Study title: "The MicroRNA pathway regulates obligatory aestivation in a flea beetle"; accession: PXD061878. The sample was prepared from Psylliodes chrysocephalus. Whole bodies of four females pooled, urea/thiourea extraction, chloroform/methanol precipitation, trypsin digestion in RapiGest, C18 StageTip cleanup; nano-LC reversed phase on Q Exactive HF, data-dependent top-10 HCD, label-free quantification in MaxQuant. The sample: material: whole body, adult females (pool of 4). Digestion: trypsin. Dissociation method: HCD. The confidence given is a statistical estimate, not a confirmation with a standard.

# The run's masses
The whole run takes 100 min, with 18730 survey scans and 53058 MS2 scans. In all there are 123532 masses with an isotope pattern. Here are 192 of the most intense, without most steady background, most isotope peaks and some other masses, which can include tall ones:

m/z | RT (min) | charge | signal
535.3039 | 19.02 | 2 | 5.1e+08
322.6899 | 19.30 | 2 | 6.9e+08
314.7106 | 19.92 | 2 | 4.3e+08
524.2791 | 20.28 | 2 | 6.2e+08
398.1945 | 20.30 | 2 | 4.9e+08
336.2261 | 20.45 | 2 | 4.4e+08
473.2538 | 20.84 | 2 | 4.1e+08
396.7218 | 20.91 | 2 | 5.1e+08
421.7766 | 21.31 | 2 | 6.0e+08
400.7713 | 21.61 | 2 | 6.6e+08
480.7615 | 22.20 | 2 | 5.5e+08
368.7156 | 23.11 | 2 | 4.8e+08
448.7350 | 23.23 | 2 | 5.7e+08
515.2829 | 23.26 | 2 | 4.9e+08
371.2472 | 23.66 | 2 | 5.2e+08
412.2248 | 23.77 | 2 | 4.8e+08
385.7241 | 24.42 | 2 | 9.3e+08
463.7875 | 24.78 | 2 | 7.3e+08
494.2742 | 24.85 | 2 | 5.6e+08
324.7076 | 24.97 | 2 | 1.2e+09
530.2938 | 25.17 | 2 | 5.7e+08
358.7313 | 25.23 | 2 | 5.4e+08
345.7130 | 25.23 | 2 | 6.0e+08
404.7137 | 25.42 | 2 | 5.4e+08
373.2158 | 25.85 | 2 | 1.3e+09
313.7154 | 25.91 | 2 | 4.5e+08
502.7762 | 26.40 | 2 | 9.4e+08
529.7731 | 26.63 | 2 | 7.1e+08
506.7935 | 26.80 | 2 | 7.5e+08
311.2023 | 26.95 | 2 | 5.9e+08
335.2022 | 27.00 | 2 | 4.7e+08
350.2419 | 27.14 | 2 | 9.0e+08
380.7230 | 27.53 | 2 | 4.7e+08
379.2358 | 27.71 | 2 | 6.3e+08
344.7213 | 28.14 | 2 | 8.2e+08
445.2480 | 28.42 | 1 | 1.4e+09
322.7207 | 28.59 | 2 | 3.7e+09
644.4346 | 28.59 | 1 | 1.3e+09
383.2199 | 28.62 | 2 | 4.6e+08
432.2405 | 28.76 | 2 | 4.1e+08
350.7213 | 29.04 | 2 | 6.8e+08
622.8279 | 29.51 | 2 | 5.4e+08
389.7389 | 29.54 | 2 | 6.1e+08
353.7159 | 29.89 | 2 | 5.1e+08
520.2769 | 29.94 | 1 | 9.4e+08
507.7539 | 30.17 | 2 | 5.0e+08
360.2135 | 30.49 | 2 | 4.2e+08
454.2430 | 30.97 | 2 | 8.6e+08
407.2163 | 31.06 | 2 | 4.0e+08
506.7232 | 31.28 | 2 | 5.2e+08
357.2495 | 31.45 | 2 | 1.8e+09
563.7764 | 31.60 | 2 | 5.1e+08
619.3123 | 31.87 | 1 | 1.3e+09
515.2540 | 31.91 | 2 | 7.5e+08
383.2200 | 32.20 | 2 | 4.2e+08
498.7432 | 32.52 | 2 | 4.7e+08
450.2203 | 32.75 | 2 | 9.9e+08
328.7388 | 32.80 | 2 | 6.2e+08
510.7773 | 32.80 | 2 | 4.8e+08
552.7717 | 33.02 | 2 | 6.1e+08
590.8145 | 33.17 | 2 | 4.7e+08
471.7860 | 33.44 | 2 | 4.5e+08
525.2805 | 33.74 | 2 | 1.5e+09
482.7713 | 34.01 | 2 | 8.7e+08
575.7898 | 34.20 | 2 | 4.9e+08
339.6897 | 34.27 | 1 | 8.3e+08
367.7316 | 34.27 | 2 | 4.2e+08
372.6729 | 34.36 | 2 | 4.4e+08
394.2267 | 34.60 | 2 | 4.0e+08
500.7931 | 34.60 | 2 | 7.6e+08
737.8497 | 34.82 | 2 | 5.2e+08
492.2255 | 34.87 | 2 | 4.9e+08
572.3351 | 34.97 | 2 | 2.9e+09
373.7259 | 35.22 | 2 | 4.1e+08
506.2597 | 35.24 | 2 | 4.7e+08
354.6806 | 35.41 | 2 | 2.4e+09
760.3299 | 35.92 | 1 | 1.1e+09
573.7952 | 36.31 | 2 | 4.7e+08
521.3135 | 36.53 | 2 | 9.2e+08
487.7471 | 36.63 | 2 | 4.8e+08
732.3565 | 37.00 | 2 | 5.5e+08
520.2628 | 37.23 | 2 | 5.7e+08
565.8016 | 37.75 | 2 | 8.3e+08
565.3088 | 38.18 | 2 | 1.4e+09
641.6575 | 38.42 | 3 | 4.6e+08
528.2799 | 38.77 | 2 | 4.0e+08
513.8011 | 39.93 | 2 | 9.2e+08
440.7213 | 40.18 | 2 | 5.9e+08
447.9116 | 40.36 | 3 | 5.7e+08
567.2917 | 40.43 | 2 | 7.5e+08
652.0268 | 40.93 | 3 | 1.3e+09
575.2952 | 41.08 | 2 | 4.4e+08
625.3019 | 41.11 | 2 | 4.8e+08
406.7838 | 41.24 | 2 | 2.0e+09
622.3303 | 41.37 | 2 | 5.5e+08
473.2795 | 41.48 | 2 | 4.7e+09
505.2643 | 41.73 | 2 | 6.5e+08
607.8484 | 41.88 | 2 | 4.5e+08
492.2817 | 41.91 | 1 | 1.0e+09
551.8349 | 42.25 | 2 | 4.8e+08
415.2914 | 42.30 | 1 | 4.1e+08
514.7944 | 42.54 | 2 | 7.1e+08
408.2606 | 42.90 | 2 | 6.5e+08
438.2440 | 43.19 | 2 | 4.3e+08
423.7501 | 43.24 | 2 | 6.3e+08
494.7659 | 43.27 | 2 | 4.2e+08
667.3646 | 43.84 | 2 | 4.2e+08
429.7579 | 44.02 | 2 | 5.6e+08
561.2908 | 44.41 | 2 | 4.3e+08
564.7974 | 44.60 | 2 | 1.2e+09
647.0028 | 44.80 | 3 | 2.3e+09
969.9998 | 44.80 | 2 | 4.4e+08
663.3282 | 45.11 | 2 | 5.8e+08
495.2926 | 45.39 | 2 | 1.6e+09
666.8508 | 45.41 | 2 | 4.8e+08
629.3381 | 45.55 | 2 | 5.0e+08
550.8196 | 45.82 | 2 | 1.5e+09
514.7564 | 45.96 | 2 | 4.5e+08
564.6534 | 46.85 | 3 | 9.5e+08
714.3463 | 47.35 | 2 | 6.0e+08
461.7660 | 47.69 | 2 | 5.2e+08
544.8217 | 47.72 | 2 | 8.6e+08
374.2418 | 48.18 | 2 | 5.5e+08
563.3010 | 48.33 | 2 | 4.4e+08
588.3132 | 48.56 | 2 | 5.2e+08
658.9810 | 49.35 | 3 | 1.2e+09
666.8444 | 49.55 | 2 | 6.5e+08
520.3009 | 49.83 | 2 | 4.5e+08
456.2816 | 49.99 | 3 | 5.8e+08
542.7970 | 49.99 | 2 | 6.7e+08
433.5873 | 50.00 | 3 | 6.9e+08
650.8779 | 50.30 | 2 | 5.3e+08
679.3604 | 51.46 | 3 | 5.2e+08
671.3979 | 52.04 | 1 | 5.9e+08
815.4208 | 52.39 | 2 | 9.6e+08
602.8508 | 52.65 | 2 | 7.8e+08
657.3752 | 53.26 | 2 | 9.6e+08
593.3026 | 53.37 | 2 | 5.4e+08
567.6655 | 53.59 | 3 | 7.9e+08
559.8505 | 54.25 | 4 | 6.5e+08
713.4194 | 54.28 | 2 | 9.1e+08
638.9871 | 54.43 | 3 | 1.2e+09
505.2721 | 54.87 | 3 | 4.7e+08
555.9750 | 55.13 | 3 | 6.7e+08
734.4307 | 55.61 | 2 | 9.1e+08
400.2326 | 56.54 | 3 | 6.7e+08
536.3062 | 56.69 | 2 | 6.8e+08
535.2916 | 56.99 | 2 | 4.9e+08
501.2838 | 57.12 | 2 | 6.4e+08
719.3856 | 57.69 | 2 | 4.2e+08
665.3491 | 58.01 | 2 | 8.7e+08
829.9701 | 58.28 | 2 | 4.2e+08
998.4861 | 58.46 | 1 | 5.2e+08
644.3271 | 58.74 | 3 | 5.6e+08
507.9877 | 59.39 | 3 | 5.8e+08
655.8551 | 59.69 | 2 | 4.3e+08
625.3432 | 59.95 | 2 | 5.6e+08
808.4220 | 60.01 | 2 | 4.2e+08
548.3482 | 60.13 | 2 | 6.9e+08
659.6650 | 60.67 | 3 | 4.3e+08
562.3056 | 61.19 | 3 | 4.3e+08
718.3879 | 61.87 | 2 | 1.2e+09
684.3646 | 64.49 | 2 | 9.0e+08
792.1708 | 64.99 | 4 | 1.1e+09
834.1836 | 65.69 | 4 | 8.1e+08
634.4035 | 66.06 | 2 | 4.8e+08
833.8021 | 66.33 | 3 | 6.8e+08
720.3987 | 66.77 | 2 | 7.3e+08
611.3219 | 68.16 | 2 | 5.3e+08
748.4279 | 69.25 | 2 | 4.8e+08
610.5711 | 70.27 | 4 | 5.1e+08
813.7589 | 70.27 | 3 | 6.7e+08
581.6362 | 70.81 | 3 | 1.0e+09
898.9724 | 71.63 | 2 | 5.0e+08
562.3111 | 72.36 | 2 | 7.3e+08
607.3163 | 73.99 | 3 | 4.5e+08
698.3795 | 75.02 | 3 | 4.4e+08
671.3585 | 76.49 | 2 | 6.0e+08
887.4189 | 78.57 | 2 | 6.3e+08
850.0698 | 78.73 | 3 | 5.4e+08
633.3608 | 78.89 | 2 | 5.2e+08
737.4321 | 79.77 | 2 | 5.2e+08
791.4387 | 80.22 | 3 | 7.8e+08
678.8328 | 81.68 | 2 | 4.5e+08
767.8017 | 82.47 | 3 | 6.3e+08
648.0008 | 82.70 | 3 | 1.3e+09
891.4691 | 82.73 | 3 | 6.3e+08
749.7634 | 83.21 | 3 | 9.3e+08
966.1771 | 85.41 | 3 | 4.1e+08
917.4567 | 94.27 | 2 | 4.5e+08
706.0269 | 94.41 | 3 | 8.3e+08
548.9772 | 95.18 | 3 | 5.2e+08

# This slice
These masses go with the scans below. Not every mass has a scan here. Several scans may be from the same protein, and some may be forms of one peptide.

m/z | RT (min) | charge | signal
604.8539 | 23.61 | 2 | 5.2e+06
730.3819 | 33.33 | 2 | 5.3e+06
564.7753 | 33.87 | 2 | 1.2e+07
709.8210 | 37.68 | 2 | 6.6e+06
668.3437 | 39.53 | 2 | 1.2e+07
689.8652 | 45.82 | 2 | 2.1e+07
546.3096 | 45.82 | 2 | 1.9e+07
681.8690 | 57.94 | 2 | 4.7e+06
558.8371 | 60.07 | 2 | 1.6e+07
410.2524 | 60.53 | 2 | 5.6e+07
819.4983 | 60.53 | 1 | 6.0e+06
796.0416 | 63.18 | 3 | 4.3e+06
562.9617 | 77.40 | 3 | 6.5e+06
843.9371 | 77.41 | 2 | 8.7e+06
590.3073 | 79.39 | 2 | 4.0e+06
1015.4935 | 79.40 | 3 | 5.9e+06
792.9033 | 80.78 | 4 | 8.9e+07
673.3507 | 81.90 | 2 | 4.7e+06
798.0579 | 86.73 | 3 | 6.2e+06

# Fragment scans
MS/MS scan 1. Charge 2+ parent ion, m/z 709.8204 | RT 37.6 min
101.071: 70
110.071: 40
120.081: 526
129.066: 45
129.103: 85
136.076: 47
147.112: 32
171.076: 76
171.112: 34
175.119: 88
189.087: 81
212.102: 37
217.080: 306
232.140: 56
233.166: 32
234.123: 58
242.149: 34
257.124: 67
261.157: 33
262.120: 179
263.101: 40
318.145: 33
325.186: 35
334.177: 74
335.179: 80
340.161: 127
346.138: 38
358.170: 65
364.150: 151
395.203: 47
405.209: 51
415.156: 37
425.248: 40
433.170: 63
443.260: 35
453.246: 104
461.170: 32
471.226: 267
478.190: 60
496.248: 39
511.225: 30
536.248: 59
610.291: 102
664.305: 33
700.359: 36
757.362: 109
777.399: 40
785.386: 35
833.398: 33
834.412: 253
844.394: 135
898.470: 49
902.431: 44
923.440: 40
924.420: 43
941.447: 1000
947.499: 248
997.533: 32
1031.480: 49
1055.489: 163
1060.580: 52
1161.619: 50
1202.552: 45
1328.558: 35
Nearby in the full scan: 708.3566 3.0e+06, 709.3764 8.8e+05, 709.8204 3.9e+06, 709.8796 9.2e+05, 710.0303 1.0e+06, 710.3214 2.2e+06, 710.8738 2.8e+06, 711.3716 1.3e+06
Peak assignments: y1 at 175.119, y2 at 232.140, y3 at 395.203, y4 at 496.248, y5 at 610.291, y6 at 757.362, y7 at 844.394, y8 at 941.447, y8++ at 471.226, y9 at 1055.489, y10 at 1202.552, b2 at 217.080, b3 at 364.150, b4 at 478.190, y8-H2O at 923.440, y8-NH3 at 924.420, b3-H2O at 346.138, b4-NH3 at 461.170, a2 at 189.087, internal NP at 212.102, internal FN-CO at 234.123, internal FN at 262.120, internal DF at 263.101, immonium F at 120.081, immonium Y at 136.076
Top hit: TDFNPSFNTYGR [near certain]
Source protein: Eukaryotic translation initiation factor 4 gamma 3 (PSYICH_LOCUS8672, A0A9P0GFD5)

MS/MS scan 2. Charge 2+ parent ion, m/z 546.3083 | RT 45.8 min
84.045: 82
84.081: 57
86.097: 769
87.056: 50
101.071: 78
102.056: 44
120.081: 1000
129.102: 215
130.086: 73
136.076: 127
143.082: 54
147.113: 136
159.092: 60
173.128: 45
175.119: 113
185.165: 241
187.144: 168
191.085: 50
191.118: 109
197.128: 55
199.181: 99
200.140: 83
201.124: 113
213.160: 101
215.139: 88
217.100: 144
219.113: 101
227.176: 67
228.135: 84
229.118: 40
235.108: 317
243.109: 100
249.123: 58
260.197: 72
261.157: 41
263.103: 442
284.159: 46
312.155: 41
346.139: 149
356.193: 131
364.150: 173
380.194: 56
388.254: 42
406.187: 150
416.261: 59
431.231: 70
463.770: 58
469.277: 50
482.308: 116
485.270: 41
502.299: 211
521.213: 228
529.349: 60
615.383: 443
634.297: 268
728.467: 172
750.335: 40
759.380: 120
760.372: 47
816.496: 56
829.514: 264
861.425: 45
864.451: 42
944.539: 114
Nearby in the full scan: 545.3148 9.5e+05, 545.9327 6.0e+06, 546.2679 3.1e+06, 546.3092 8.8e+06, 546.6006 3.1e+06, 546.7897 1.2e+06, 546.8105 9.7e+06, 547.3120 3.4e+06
Peak assignments: y1 at 147.113, y2 at 260.197, y3 at 388.254, y4 at 502.299, y5 at 615.383, y6 at 728.467, y7 at 829.514, y8 at 944.539, b2 at 263.103, b3 at 364.150, y1-H2O at 129.102, y1-NH3 at 130.086, y4-NH3 at 485.270, y8-H2O++ at 463.770, b3-H2O at 346.139, a2 at 235.108, internal TL-CO at 187.144, internal TL-H2O at 197.128, internal LL-CO at 199.181, internal LN-CO at 200.140, internal TL at 215.139, internal LL at 227.176, internal LN at 228.135, internal NQ at 243.109, internal LNQ at 356.193, internal LLNQ at 469.277, immonium Q-NH3 at 84.045, immonium K-NH3 at 84.081, immonium L/I at 86.097, immonium N at 87.056, immonium Q at 101.071, immonium F at 120.081
Top hit: FDTLLNQIK [near certain]
Source protein: Eukaryotic translation initiation factor 4 gamma 3 (PSYICH_LOCUS8672, A0A9P0GFD5)

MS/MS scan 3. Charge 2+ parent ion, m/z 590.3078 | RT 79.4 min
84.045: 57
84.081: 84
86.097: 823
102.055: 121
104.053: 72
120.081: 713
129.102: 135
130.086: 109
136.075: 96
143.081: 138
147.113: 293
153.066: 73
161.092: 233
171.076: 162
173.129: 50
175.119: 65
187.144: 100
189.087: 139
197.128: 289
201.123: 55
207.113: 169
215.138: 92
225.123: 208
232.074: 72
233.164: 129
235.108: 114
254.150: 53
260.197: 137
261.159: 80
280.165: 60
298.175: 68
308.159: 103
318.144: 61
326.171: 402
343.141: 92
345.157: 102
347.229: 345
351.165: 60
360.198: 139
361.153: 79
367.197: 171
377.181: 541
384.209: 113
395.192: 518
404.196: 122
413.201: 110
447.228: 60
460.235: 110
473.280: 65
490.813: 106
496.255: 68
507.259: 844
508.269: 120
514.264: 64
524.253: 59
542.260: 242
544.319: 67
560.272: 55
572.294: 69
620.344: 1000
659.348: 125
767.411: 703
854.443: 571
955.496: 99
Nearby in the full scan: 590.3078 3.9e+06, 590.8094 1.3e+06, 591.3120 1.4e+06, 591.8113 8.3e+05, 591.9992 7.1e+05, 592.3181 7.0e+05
Peak assignments: y1 at 147.113, y2 at 260.197, y3 at 347.229, y4 at 507.259, y5 at 620.344, y6 at 767.411, y6++ at 384.209, y7 at 854.443, y8 at 955.496, b2 at 225.123, b3 at 326.171, b4 at 413.201, b5 at 560.272, y1-H2O at 129.102, y1-NH3 at 130.086, b2-H2O at 207.113, b3-H2O at 308.159, b4-H2O at 395.192, b5-H2O at 542.260, a1 at 84.045, a2 at 197.128, a3 at 298.175, internal TS-CO at 161.092, internal TS-H2O at 171.076, internal SL-CO at 173.129, internal LT-CO at 187.144, internal TS at 189.087, internal SL at 201.123, internal LT at 215.138, internal FI-CO at 233.164, internal SF at 235.108, internal FI at 261.159, internal IC(cam)S-H2O at 343.141, internal IC(cam)S at 361.153, immonium K-NH3 at 84.081, immonium L/I at 86.097, immonium F at 120.081
Top hit: (pyro)-QLTSFIC(cam)SLK [near certain]
Source protein: Eukaryotic translation initiation factor 4 gamma 3 (PSYICH_LOCUS8672, A0A9P0GFD5)

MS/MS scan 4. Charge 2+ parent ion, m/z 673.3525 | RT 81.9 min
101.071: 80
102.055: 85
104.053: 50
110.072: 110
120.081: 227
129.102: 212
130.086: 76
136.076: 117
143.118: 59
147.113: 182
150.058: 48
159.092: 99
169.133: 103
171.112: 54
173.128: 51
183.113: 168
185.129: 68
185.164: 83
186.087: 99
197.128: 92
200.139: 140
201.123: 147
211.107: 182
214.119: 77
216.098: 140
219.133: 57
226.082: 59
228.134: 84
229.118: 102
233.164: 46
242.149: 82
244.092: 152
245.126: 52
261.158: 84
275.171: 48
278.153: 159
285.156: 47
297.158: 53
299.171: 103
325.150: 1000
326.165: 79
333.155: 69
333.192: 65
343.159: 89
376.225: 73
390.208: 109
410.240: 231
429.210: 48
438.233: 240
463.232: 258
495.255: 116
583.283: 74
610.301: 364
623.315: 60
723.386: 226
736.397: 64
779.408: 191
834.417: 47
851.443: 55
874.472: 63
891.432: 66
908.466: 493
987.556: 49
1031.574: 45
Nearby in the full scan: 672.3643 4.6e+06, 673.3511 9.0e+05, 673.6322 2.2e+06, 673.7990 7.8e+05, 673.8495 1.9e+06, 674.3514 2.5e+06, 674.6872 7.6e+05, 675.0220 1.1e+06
Peak assignments: y1 at 147.113, y2 at 278.153, y4 at 463.232, y5 at 610.301, y6 at 723.386, y7 at 851.443, y8 at 908.466, b2 at 211.107, b3 at 325.150, b4 at 438.233, b5 at 495.255, b6 at 623.315, b7 at 736.397, y1-H2O at 129.102, y1-NH3 at 130.086, y7-NH3 at 834.417, y8-NH3 at 891.432, a2 at 183.113, a3 at 297.158, a4 at 410.240, internal LG-CO at 143.118, internal LG at 171.112, internal GQ at 186.087, internal NL-CO at 200.139, internal VN at 214.119, internal NL at 228.134, internal IF-CO at 233.164, internal QI at 242.149, internal IF at 261.158, internal NLG at 285.156, internal LGQ at 299.171, internal FGQ at 333.155, immonium Q at 101.071, immonium M at 104.053, immonium F at 120.081
Top hit: (pyro)-QVNLGQIFGQMK [near certain]
Source protein: Eukaryotic translation initiation factor 4 gamma 3 (PSYICH_LOCUS8672, A0A9P0GFD5)

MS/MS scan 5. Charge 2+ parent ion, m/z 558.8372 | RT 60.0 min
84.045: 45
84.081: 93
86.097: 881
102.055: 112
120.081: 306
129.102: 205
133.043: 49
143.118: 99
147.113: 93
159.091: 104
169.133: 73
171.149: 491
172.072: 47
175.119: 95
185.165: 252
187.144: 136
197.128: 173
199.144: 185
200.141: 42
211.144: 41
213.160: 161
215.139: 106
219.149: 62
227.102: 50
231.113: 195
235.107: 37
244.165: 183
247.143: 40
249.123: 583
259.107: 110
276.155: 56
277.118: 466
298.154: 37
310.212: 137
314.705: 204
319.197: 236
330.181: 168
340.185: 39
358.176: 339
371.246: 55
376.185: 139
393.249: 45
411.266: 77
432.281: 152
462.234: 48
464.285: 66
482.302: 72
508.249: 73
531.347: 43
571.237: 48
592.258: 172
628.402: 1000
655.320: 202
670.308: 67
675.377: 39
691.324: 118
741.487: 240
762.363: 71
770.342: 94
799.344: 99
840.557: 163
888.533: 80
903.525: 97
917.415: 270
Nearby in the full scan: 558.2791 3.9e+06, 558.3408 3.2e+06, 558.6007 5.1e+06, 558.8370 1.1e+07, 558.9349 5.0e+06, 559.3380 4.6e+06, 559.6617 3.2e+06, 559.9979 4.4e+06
Peak assignments: y1 at 147.113, y3 at 319.197, y4 at 432.281, y5 at 531.347, y6 at 628.402, y6++ at 314.705, y7 at 741.487, y7++ at 371.246, y8 at 840.557, b2 at 277.118, b3 at 376.185, y1-H2O at 129.102, y2-H2O at 200.141, b2-H2O at 259.107, b3-H2O at 358.176, a1 at 102.055, a2 at 249.123, internal PV-CO at 169.133, internal VL-CO at 185.165, internal IT-CO at 187.144, internal PV at 197.128, internal LP at 211.144, internal VL at 213.160, internal IT at 215.139, internal FV-CO at 219.149, internal FV at 247.143, internal VLP at 310.212, immonium E-H2O at 84.045, immonium K-NH3 at 84.081, immonium L/I at 86.097, immonium F at 120.081
Top hit: EFVLPVITAK [near certain]
Source protein: Eukaryotic translation initiation factor 4 gamma 3 (PSYICH_LOCUS8672, A0A9P0GFD5)

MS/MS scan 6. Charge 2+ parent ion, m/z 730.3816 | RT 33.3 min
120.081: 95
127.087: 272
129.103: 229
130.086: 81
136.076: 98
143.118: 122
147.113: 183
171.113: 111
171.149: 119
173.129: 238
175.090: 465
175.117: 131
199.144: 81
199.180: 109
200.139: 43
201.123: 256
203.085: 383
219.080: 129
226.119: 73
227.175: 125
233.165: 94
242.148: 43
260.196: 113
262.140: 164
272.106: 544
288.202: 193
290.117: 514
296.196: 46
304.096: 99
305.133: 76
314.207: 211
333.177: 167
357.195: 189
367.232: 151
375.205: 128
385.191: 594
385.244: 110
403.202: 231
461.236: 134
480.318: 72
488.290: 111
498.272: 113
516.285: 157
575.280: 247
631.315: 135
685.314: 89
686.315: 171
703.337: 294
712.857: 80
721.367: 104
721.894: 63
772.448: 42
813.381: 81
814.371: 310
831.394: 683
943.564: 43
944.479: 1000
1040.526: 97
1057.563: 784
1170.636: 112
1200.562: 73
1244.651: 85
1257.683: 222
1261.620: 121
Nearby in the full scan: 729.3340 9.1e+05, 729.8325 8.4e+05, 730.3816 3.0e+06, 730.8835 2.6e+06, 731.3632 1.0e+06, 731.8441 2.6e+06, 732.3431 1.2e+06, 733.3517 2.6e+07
Peak assignments: y1 at 147.113, y2 at 262.140, y3 at 333.177, y4 at 461.236, y5 at 575.280, y6 at 703.337, y7 at 831.394, y8 at 944.479, y9 at 1057.563, y11 at 1257.683, b2 at 203.085, b3 at 290.117, b4 at 403.202, b5 at 516.285, y1-H2O at 129.103, y1-NH3 at 130.086, y6-NH3 at 686.315, y7-H2O at 813.381, y7-NH3 at 814.371, b3-H2O at 272.106, b4-H2O at 385.191, b5-H2O at 498.272, a2 at 175.090, a4 at 375.205, a5 at 488.290, internal SI-CO at 173.129, internal IL-CO at 199.180, internal SI at 201.123, internal MS at 219.080, internal IL at 227.175, internal IQ at 242.148, internal SIL-H2O at 296.196, internal SIL at 314.207
Top hit: AMSILIQQNQADK [near certain]
Source protein: Eukaryotic translation initiation factor 4 gamma 3 (PSYICH_LOCUS8672, A0A9P0GFD5)

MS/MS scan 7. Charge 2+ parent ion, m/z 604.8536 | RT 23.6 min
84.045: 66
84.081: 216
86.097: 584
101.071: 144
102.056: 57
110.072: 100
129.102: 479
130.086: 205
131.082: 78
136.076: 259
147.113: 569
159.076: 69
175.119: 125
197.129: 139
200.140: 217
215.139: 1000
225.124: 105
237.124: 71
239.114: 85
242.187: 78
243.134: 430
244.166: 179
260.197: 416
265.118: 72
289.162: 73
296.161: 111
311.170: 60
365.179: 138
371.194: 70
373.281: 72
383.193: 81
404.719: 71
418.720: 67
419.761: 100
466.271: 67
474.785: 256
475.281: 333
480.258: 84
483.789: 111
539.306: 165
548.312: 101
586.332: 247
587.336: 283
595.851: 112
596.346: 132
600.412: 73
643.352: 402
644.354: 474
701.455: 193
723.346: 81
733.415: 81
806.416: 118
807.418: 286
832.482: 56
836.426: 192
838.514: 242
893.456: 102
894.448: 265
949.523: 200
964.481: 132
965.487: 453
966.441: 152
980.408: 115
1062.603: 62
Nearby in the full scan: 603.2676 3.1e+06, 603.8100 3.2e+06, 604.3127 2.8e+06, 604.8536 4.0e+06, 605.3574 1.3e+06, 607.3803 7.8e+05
Peak assignments: y1 at 147.113, y2 at 260.197, y3 at 373.281, y5 at 600.412, y6 at 701.455, y7 at 838.514, y7++ at 419.761, y8++ at 483.789, y9++ at 548.312, b2 at 243.134, b3 at 371.194, b6 at 723.346, b7 at 836.426, b7++ at 418.720, b9 at 1062.603, y1-H2O at 129.102, y1-NH3 at 130.086, y2-H2O at 242.187, y8-H2O++ at 474.785, y8-NH3++ at 475.281, y9-H2O++ at 539.306, b2-H2O at 225.124, a2 at 215.139, p-H2O++ at 595.851, p-NH3++ at 596.346, internal HT at 239.114, immonium E-H2O at 84.045, immonium K-NH3 at 84.081, immonium L/I at 86.097, immonium Q at 101.071, immonium E at 102.056, immonium H at 110.072
Top hit: LEQHTNLLLK [near certain]
Source protein: Eukaryotic translation initiation factor 4 gamma 3 (PSYICH_LOCUS8672, A0A9P0GFD5)

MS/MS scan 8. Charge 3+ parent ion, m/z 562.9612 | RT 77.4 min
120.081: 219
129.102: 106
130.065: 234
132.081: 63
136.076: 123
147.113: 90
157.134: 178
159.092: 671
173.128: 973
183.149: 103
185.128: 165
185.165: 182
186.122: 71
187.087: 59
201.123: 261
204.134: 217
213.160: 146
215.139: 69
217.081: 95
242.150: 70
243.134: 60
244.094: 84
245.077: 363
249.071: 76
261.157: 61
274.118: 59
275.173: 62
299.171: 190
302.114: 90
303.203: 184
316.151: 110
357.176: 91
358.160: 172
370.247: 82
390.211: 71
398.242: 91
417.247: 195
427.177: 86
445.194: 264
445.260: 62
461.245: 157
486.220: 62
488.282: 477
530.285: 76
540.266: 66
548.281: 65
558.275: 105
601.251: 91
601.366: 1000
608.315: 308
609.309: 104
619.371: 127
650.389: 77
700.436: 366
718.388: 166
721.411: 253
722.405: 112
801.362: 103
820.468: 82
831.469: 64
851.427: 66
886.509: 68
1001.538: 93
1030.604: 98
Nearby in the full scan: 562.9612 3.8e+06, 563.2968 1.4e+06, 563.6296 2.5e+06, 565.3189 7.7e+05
Peak assignments: y1 at 147.113, y2 at 204.134, y3 at 303.203, y4 at 417.247, y5 at 488.282, y6 at 601.366, y7 at 700.436, y8 at 886.509, y9 at 1001.538, b2 at 201.123, b3 at 316.151, b4 at 445.194, b5 at 558.275, b7 at 801.362, y1-H2O at 129.102, y2-H2O at 186.122, b4-H2O at 427.177, b5-H2O at 540.266, a2 at 173.128, a5 at 530.285, internal VL-CO at 185.165, internal VL at 213.160, internal EI-CO at 215.139, internal DE-CO at 217.081, internal IQ at 242.150, internal EI at 243.134, internal QD at 244.094, internal DE at 245.077, internal DW-CO at 274.118, internal LAN at 299.171, internal DW at 302.114, internal IQD at 357.176, internal IDE at 358.160, internal VLAN at 398.242, internal DEIQ at 486.220, immonium W at 159.092
Top hit: SIDEIQDWVLANVGK [near certain]
Source protein: Eukaryotic translation initiation factor 4 gamma 3 (PSYICH_LOCUS8672, A0A9P0GFD5)
Looks chimeric with: ALESAIAPIVIFATNR/3 at m/z 562.65, with b2 at 185.128, y3 at 390.211, y4 at 461.245, y5 at 608.315, y7 at 820.468, y9 at 1030.604

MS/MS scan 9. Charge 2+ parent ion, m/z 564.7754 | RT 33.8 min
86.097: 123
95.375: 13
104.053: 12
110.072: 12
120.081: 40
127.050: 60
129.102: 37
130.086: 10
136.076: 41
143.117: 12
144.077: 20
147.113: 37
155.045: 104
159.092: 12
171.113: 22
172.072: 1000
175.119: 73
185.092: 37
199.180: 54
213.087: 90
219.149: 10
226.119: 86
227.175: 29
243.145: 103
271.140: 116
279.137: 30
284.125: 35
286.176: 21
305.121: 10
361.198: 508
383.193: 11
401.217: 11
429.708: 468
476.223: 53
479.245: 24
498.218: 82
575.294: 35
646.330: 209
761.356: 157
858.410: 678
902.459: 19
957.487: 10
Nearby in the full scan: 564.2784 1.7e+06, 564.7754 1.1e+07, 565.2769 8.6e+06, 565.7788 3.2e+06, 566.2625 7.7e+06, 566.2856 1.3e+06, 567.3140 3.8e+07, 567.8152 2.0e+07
Peak assignments: -
Top hit: unidentified

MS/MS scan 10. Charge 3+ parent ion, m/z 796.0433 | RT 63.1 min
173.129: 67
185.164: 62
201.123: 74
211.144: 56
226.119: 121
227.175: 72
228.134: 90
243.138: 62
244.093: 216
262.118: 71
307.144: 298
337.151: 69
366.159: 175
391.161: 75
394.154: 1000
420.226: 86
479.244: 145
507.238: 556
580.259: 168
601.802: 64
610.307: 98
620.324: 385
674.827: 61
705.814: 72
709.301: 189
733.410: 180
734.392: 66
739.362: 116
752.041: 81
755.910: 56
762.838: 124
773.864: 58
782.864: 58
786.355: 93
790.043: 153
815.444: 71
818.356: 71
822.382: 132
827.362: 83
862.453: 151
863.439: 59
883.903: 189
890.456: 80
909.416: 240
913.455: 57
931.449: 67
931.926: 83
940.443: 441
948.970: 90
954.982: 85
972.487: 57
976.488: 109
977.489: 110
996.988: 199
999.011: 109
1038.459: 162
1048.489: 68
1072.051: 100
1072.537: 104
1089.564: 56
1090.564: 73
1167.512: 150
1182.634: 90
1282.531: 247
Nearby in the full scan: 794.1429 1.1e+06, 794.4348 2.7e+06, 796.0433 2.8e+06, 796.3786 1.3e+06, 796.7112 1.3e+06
Peak assignments: y2 at 307.144, y3 at 420.226, y4 at 580.259, y5 at 709.301, y6 at 822.382, y7 at 909.416, y8 at 1038.459, y9 at 1167.512, y10 at 1282.531, y11++ at 705.814, y12++ at 762.838, y13++ at 827.362, y14++ at 883.903, y15++ at 940.443, y16++ at 996.988, b3 at 394.154, b4 at 507.238, b5 at 620.324, b6 at 733.410, b7 at 862.453, b8 at 976.488, b10++ at 610.307, b11++ at 674.827, b12++ at 739.362, b13++ at 782.864, y13-H2O++ at 818.356, y15-H2O++ at 931.449, y15-NH3++ at 931.926, b10-NH3++ at 601.802, b13-H2O++ at 773.864, a3 at 366.159, a4 at 479.244, p-H2O+++ at 790.043, internal SL-CO at 173.129, internal SL at 201.123, internal IL at 227.175, internal EN at 244.093, b8 M+1 at 977.489
Top hit: C(pyrocam)LHILLENKDEESLEC(cam)LC(cam)K [likely]
Source protein: Eukaryotic translation initiation factor 4 gamma 3 (PSYICH_LOCUS8672, A0A9P0GFD5), if the peptide is right

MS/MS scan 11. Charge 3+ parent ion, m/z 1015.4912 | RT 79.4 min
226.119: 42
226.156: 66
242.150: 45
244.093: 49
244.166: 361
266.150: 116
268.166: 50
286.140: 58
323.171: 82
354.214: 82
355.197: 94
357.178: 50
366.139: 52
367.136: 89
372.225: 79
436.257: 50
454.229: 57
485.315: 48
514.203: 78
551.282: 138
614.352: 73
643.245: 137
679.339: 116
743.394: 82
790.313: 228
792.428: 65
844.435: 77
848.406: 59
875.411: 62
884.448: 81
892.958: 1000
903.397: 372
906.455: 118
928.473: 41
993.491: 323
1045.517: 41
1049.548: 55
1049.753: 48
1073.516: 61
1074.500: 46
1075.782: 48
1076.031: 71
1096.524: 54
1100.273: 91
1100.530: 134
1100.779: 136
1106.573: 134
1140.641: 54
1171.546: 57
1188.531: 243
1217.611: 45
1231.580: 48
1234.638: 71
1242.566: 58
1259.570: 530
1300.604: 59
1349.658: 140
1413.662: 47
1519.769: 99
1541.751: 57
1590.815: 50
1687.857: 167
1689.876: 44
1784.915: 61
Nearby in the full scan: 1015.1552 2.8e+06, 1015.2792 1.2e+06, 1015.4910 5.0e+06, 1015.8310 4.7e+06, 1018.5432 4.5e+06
Peak assignments: y2 at 244.166, y3 at 372.225, y4 at 485.315, y5 at 614.352, y6 at 743.394, y7 at 906.455, y8 at 993.491, y9 at 1106.573, y10 at 1234.638, y11 at 1349.658, y13 at 1519.769, y14 at 1590.815, y15 at 1687.857, y15++ at 844.435, y16 at 1784.915, y16++ at 892.958, y17++ at 928.473, b3 at 367.136, b4 at 514.203, b5 at 643.245, b6 at 790.313, b7 at 903.397, b9 at 1073.516, b10 at 1188.531, b11 at 1259.570, y2-H2O at 226.156, y3-H2O at 354.214, y3-NH3 at 355.197, y10-NH3 at 1217.611, y16-NH3++ at 884.448, a7 at 875.411, a9 at 1045.517, a11 at 1231.580, internal QP at 226.119, internal QL at 242.150, internal DQ at 244.093, internal APP at 266.150, internal LGD at 286.140, internal PPAG at 323.171, internal LDQ at 357.178, internal PPAGL at 436.257, internal PAGLD at 454.229, internal PPAGLD at 551.282
Top hit: DNHFEFLLGDAPPAGLDQLSYEEIQPK via the M+1 peak [near certain]
Source protein: Eukaryotic translation initiation factor 4 gamma 3 (PSYICH_LOCUS8672, A0A9P0GFD5)

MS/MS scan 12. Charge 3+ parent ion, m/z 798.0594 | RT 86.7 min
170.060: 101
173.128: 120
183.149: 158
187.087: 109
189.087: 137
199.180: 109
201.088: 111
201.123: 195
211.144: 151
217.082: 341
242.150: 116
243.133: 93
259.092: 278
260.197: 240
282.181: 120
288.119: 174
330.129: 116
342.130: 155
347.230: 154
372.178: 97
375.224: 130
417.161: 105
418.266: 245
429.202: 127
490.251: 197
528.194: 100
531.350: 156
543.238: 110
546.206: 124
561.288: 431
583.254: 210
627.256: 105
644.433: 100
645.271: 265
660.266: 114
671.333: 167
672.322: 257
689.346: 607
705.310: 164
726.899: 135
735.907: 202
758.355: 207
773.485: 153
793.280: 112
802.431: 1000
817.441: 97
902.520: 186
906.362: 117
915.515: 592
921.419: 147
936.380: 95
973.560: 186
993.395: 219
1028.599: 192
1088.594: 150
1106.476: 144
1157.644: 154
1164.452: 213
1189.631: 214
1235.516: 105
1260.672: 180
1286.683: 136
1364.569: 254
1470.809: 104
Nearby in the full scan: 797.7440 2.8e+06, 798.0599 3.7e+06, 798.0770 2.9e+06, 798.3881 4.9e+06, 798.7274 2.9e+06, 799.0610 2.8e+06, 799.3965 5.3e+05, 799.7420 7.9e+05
Peak assignments: y2 at 260.197, y3 at 375.224, y4 at 490.251, y5 at 561.288, y6 at 689.346, y7 at 802.431, y8 at 915.515, y9 at 1028.599, y10 at 1157.644, y11 at 1286.683, b2 at 201.123, b6 at 705.310, b8 at 936.380, b9 at 993.395, b10 at 1106.476, b11 at 1235.516, b12 at 1364.569, y6-H2O at 671.333, y6-NH3 at 672.322, a2 at 173.128, internal LQ at 242.150, internal LE at 243.133, internal EE at 259.092, internal PED at 342.130, internal LEE at 372.178
Top hit: ISPEDYC(cam)AGLEELLLQADDLK [near certain]
Source protein: Eukaryotic translation initiation factor 4 gamma 3 (PSYICH_LOCUS8672, A0A9P0GFD5)

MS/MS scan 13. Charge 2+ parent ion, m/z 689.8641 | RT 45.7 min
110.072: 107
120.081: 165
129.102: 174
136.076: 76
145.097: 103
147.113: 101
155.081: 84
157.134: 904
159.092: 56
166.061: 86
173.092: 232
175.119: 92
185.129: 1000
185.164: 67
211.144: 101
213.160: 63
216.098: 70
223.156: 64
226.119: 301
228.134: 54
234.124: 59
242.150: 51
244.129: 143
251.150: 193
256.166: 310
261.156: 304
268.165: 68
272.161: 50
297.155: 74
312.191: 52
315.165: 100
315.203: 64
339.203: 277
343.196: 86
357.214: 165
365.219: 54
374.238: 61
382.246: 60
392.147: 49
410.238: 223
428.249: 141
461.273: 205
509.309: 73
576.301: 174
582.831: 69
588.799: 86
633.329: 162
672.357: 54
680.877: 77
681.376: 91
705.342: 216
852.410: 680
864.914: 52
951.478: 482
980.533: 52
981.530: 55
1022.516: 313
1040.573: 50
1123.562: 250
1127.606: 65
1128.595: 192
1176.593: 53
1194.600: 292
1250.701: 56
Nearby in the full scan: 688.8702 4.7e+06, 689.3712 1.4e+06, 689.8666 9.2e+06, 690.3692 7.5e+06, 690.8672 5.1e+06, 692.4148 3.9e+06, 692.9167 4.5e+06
Peak assignments: y1 at 147.113, y2 at 261.156, y3 at 374.238, y4 at 461.273, y5 at 576.301, y6 at 705.342, y7 at 852.410, y8 at 951.478, y9 at 1022.516, y10 at 1123.562, y11 at 1194.600, b2 at 185.129, b3 at 256.166, b4 at 357.214, b5 at 428.249, y1-H2O at 129.102, y2-NH3 at 244.129, y11-H2O at 1176.593, y11-H2O++ at 588.799, b4-H2O at 339.203, b5-H2O at 410.238, b6-H2O at 509.309, a2 at 157.134, internal AT-CO at 145.097, internal AT-H2O at 155.081, internal AT at 173.092, internal IN at 228.134, internal TAV at 272.161, internal SIN-H2O at 297.155, internal SIN at 315.165, internal ATAV at 343.196, internal FED at 392.147, immonium F at 120.081
Top hit: ALATAVFEDSINK [near certain]
Source protein: Eukaryotic translation initiation factor 4 gamma 3 (PSYICH_LOCUS8672, A0A9P0GFD5)

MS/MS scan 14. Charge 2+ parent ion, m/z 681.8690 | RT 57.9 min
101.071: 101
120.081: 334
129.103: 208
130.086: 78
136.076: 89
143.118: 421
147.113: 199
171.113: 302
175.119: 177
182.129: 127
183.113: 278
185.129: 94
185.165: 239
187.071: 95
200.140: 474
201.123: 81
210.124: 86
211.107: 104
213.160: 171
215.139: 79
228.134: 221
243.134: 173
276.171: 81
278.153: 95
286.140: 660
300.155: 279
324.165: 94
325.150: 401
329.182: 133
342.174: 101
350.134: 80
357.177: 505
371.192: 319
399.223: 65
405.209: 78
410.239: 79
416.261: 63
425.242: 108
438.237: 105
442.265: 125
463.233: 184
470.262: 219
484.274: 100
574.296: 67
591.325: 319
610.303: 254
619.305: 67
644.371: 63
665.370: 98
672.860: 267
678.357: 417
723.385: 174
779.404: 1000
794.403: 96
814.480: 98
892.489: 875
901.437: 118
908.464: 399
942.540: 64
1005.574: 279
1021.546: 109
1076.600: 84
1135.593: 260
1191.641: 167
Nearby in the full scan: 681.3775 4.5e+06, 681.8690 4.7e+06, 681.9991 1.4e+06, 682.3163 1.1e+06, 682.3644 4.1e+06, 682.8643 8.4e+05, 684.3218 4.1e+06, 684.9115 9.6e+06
Against scan 4, this peptide measures about 17.03 Da heavier. The peaks in common include scan 4's y1, y2, y4, y5, y6 and y8. Shifted by that mass: that scan's b2 to 228.134, b3 to 342.174.
Peak assignments: y1 at 147.113, y2 at 278.153, y4 at 463.233, y5 at 610.303, y6 at 723.385, y8 at 908.464, y9 at 1021.546, y10 at 1135.593, b2 at 228.134, b3 at 342.174, y1-H2O at 129.103, y1-NH3 at 130.086, b2-H2O at 210.124, b2-NH3 at 211.107, b3-H2O at 324.165, b3-NH3 at 325.150, b4-NH3 at 438.237, a1 at 101.071, a2 at 200.140, p-H2O++ at 672.860, immonium F at 120.081
Top hit: QVNLGQIFGQMK [very likely]
Source protein: Eukaryotic translation initiation factor 4 gamma 3 (PSYICH_LOCUS8672, A0A9P0GFD5)

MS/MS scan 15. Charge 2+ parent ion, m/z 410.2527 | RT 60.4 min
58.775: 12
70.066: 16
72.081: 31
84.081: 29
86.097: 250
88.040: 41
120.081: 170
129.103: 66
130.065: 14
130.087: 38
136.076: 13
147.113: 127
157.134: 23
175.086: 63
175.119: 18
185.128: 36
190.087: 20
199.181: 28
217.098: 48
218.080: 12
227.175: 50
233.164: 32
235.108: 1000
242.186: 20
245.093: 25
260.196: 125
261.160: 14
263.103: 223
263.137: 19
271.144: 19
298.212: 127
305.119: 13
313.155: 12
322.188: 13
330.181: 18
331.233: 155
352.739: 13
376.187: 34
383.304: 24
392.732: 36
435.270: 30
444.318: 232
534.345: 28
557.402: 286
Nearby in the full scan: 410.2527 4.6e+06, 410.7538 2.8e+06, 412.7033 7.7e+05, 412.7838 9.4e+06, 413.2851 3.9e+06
Peak assignments: y1 at 147.113, y2 at 260.196, y3 at 331.233, y4 at 444.318, y5 at 557.402, y6++ at 352.739, b2 at 263.103, b3 at 376.187, y1-H2O at 129.103, y1-NH3 at 130.087, y2-H2O at 242.186, b2-H2O at 245.093, a1 at 88.040, a2 at 235.108, internal LA-CO at 157.134, internal LA at 185.128, internal LL-CO at 199.181, internal LL at 227.175, internal FL-CO at 233.164, internal FL at 261.160, internal LLA at 298.212, immonium K-NH3 at 84.081, immonium L/I at 86.097, immonium F at 120.081
Top hit: DFLLALK [near certain]
Source protein: Eukaryotic translation initiation factor 4 gamma 3 (PSYICH_LOCUS8672, A0A9P0GFD5)

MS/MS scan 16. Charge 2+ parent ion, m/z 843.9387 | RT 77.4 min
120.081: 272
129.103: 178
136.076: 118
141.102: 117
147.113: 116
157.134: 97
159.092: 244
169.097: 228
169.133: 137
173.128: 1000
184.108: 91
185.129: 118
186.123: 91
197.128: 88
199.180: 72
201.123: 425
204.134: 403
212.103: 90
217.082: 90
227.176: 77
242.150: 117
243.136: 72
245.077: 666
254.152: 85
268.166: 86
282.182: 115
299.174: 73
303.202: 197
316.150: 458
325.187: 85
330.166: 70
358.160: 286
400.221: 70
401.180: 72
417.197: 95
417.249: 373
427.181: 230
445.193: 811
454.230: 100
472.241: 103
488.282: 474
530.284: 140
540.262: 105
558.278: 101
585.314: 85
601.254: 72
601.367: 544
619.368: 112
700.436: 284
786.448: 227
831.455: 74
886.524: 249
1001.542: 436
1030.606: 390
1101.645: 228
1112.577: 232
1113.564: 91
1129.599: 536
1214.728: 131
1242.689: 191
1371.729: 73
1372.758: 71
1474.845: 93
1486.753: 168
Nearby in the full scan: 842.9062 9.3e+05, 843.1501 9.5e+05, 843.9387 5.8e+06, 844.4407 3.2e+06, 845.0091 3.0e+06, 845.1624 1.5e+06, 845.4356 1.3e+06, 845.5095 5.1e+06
The same neutral mass as scan 8, at another charge and at about the same time. Shared peaks include that scan's y1, y2, y3, y4, y5, y6, y7 and y9.
Peak assignments: y1 at 147.113, y2 at 204.134, y3 at 303.202, y4 at 417.249, y5 at 488.282, y6 at 601.367, y7 at 700.436, y9 at 1001.542, y10 at 1129.599, y11 at 1242.689, y12 at 1371.729, y13 at 1486.753, b2 at 201.123, b3 at 316.150, b4 at 445.193, b5 at 558.278, y1-H2O at 129.103, y2-H2O at 186.123, y4-NH3 at 400.221, y10-NH3 at 1112.577, b4-H2O at 427.181, b5-H2O at 540.262, a2 at 173.128, a4 at 417.197, a5 at 530.284, internal DE-CO at 217.082, internal IQ at 242.150, internal EI at 243.136, internal DE at 245.077, internal LAN at 299.174, internal IDE at 358.160, internal DWV at 401.180, immonium W at 159.092
Top hit: SIDEIQDWVLANVGK [near certain]
Source protein: Eukaryotic translation initiation factor 4 gamma 3 (PSYICH_LOCUS8672, A0A9P0GFD5)
Looks chimeric with: ALESAIAPIVIFATNR/2 at m/z 843.48, with b2 at 185.129, b5 at 472.241, y9 at 1030.606, y10 at 1101.645, y11 at 1214.728

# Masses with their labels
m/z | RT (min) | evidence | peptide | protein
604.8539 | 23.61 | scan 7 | LEQHTNLLLK | Eukaryotic translation initiation factor 4 gamma 3 (A0A9P0GFD5)
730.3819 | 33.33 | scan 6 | AMSILIQQNQADK | Eukaryotic translation initiation factor 4 gamma 3 (A0A9P0GFD5)
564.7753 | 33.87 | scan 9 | unlabelled | -
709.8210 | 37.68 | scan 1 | TDFNPSFNTYGR | Eukaryotic translation initiation factor 4 gamma 3 (A0A9P0GFD5)
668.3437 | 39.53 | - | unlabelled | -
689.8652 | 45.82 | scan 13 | ALATAVFEDSINK | Eukaryotic translation initiation factor 4 gamma 3 (A0A9P0GFD5)
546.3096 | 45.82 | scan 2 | FDTLLNQIK | Eukaryotic translation initiation factor 4 gamma 3 (A0A9P0GFD5)
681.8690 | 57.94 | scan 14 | QVNLGQIFGQMK | Eukaryotic translation initiation factor 4 gamma 3 (A0A9P0GFD5)
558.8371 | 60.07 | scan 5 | EFVLPVITAK | Eukaryotic translation initiation factor 4 gamma 3 (A0A9P0GFD5)
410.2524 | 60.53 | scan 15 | DFLLALK | Eukaryotic translation initiation factor 4 gamma 3 (A0A9P0GFD5)
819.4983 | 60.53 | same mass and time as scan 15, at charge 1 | DFLLALK | Eukaryotic translation initiation factor 4 gamma 3 (A0A9P0GFD5)
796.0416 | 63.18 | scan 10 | C(pyrocam)LHILLENKDEESLEC(cam)LC(cam)K (uncertain) | Eukaryotic translation initiation factor 4 gamma 3 (A0A9P0GFD5), if the peptide is right
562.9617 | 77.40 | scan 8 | SIDEIQDWVLANVGK | Eukaryotic translation initiation factor 4 gamma 3 (A0A9P0GFD5)
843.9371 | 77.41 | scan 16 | SIDEIQDWVLANVGK | Eukaryotic translation initiation factor 4 gamma 3 (A0A9P0GFD5)
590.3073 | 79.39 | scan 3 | (pyro)-QLTSFIC(cam)SLK | Eukaryotic translation initiation factor 4 gamma 3 (A0A9P0GFD5)
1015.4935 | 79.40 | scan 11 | DNHFEFLLGDAPPAGLDQLSYEEIQPK via the M+1 peak | Eukaryotic translation initiation factor 4 gamma 3 (A0A9P0GFD5)
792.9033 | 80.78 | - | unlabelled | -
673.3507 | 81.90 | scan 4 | (pyro)-QVNLGQIFGQMK | Eukaryotic translation initiation factor 4 gamma 3 (A0A9P0GFD5)
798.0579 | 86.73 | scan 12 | ISPEDYC(cam)AGLEELLLQADDLK | Eukaryotic translation initiation factor 4 gamma 3 (A0A9P0GFD5)

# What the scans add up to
- Scans 1, 2, 3, 4, 5, 6, 7, 8, 11, 12, 13, 14, 15 and 16: 12 peptides of Eukaryotic translation initiation factor 4 gamma 3 (PSYICH_LOCUS8672, A0A9P0GFD5). These scans cover residues 280-289, 680-686, 721-732, 820-828, 994-1005, 1342-1362, 1393-1405, 1449-1475, 1485-1499, 1510-1522, 1531-1540 and 1609-1618 of its 1635 residues. Scan 10 may belong here too.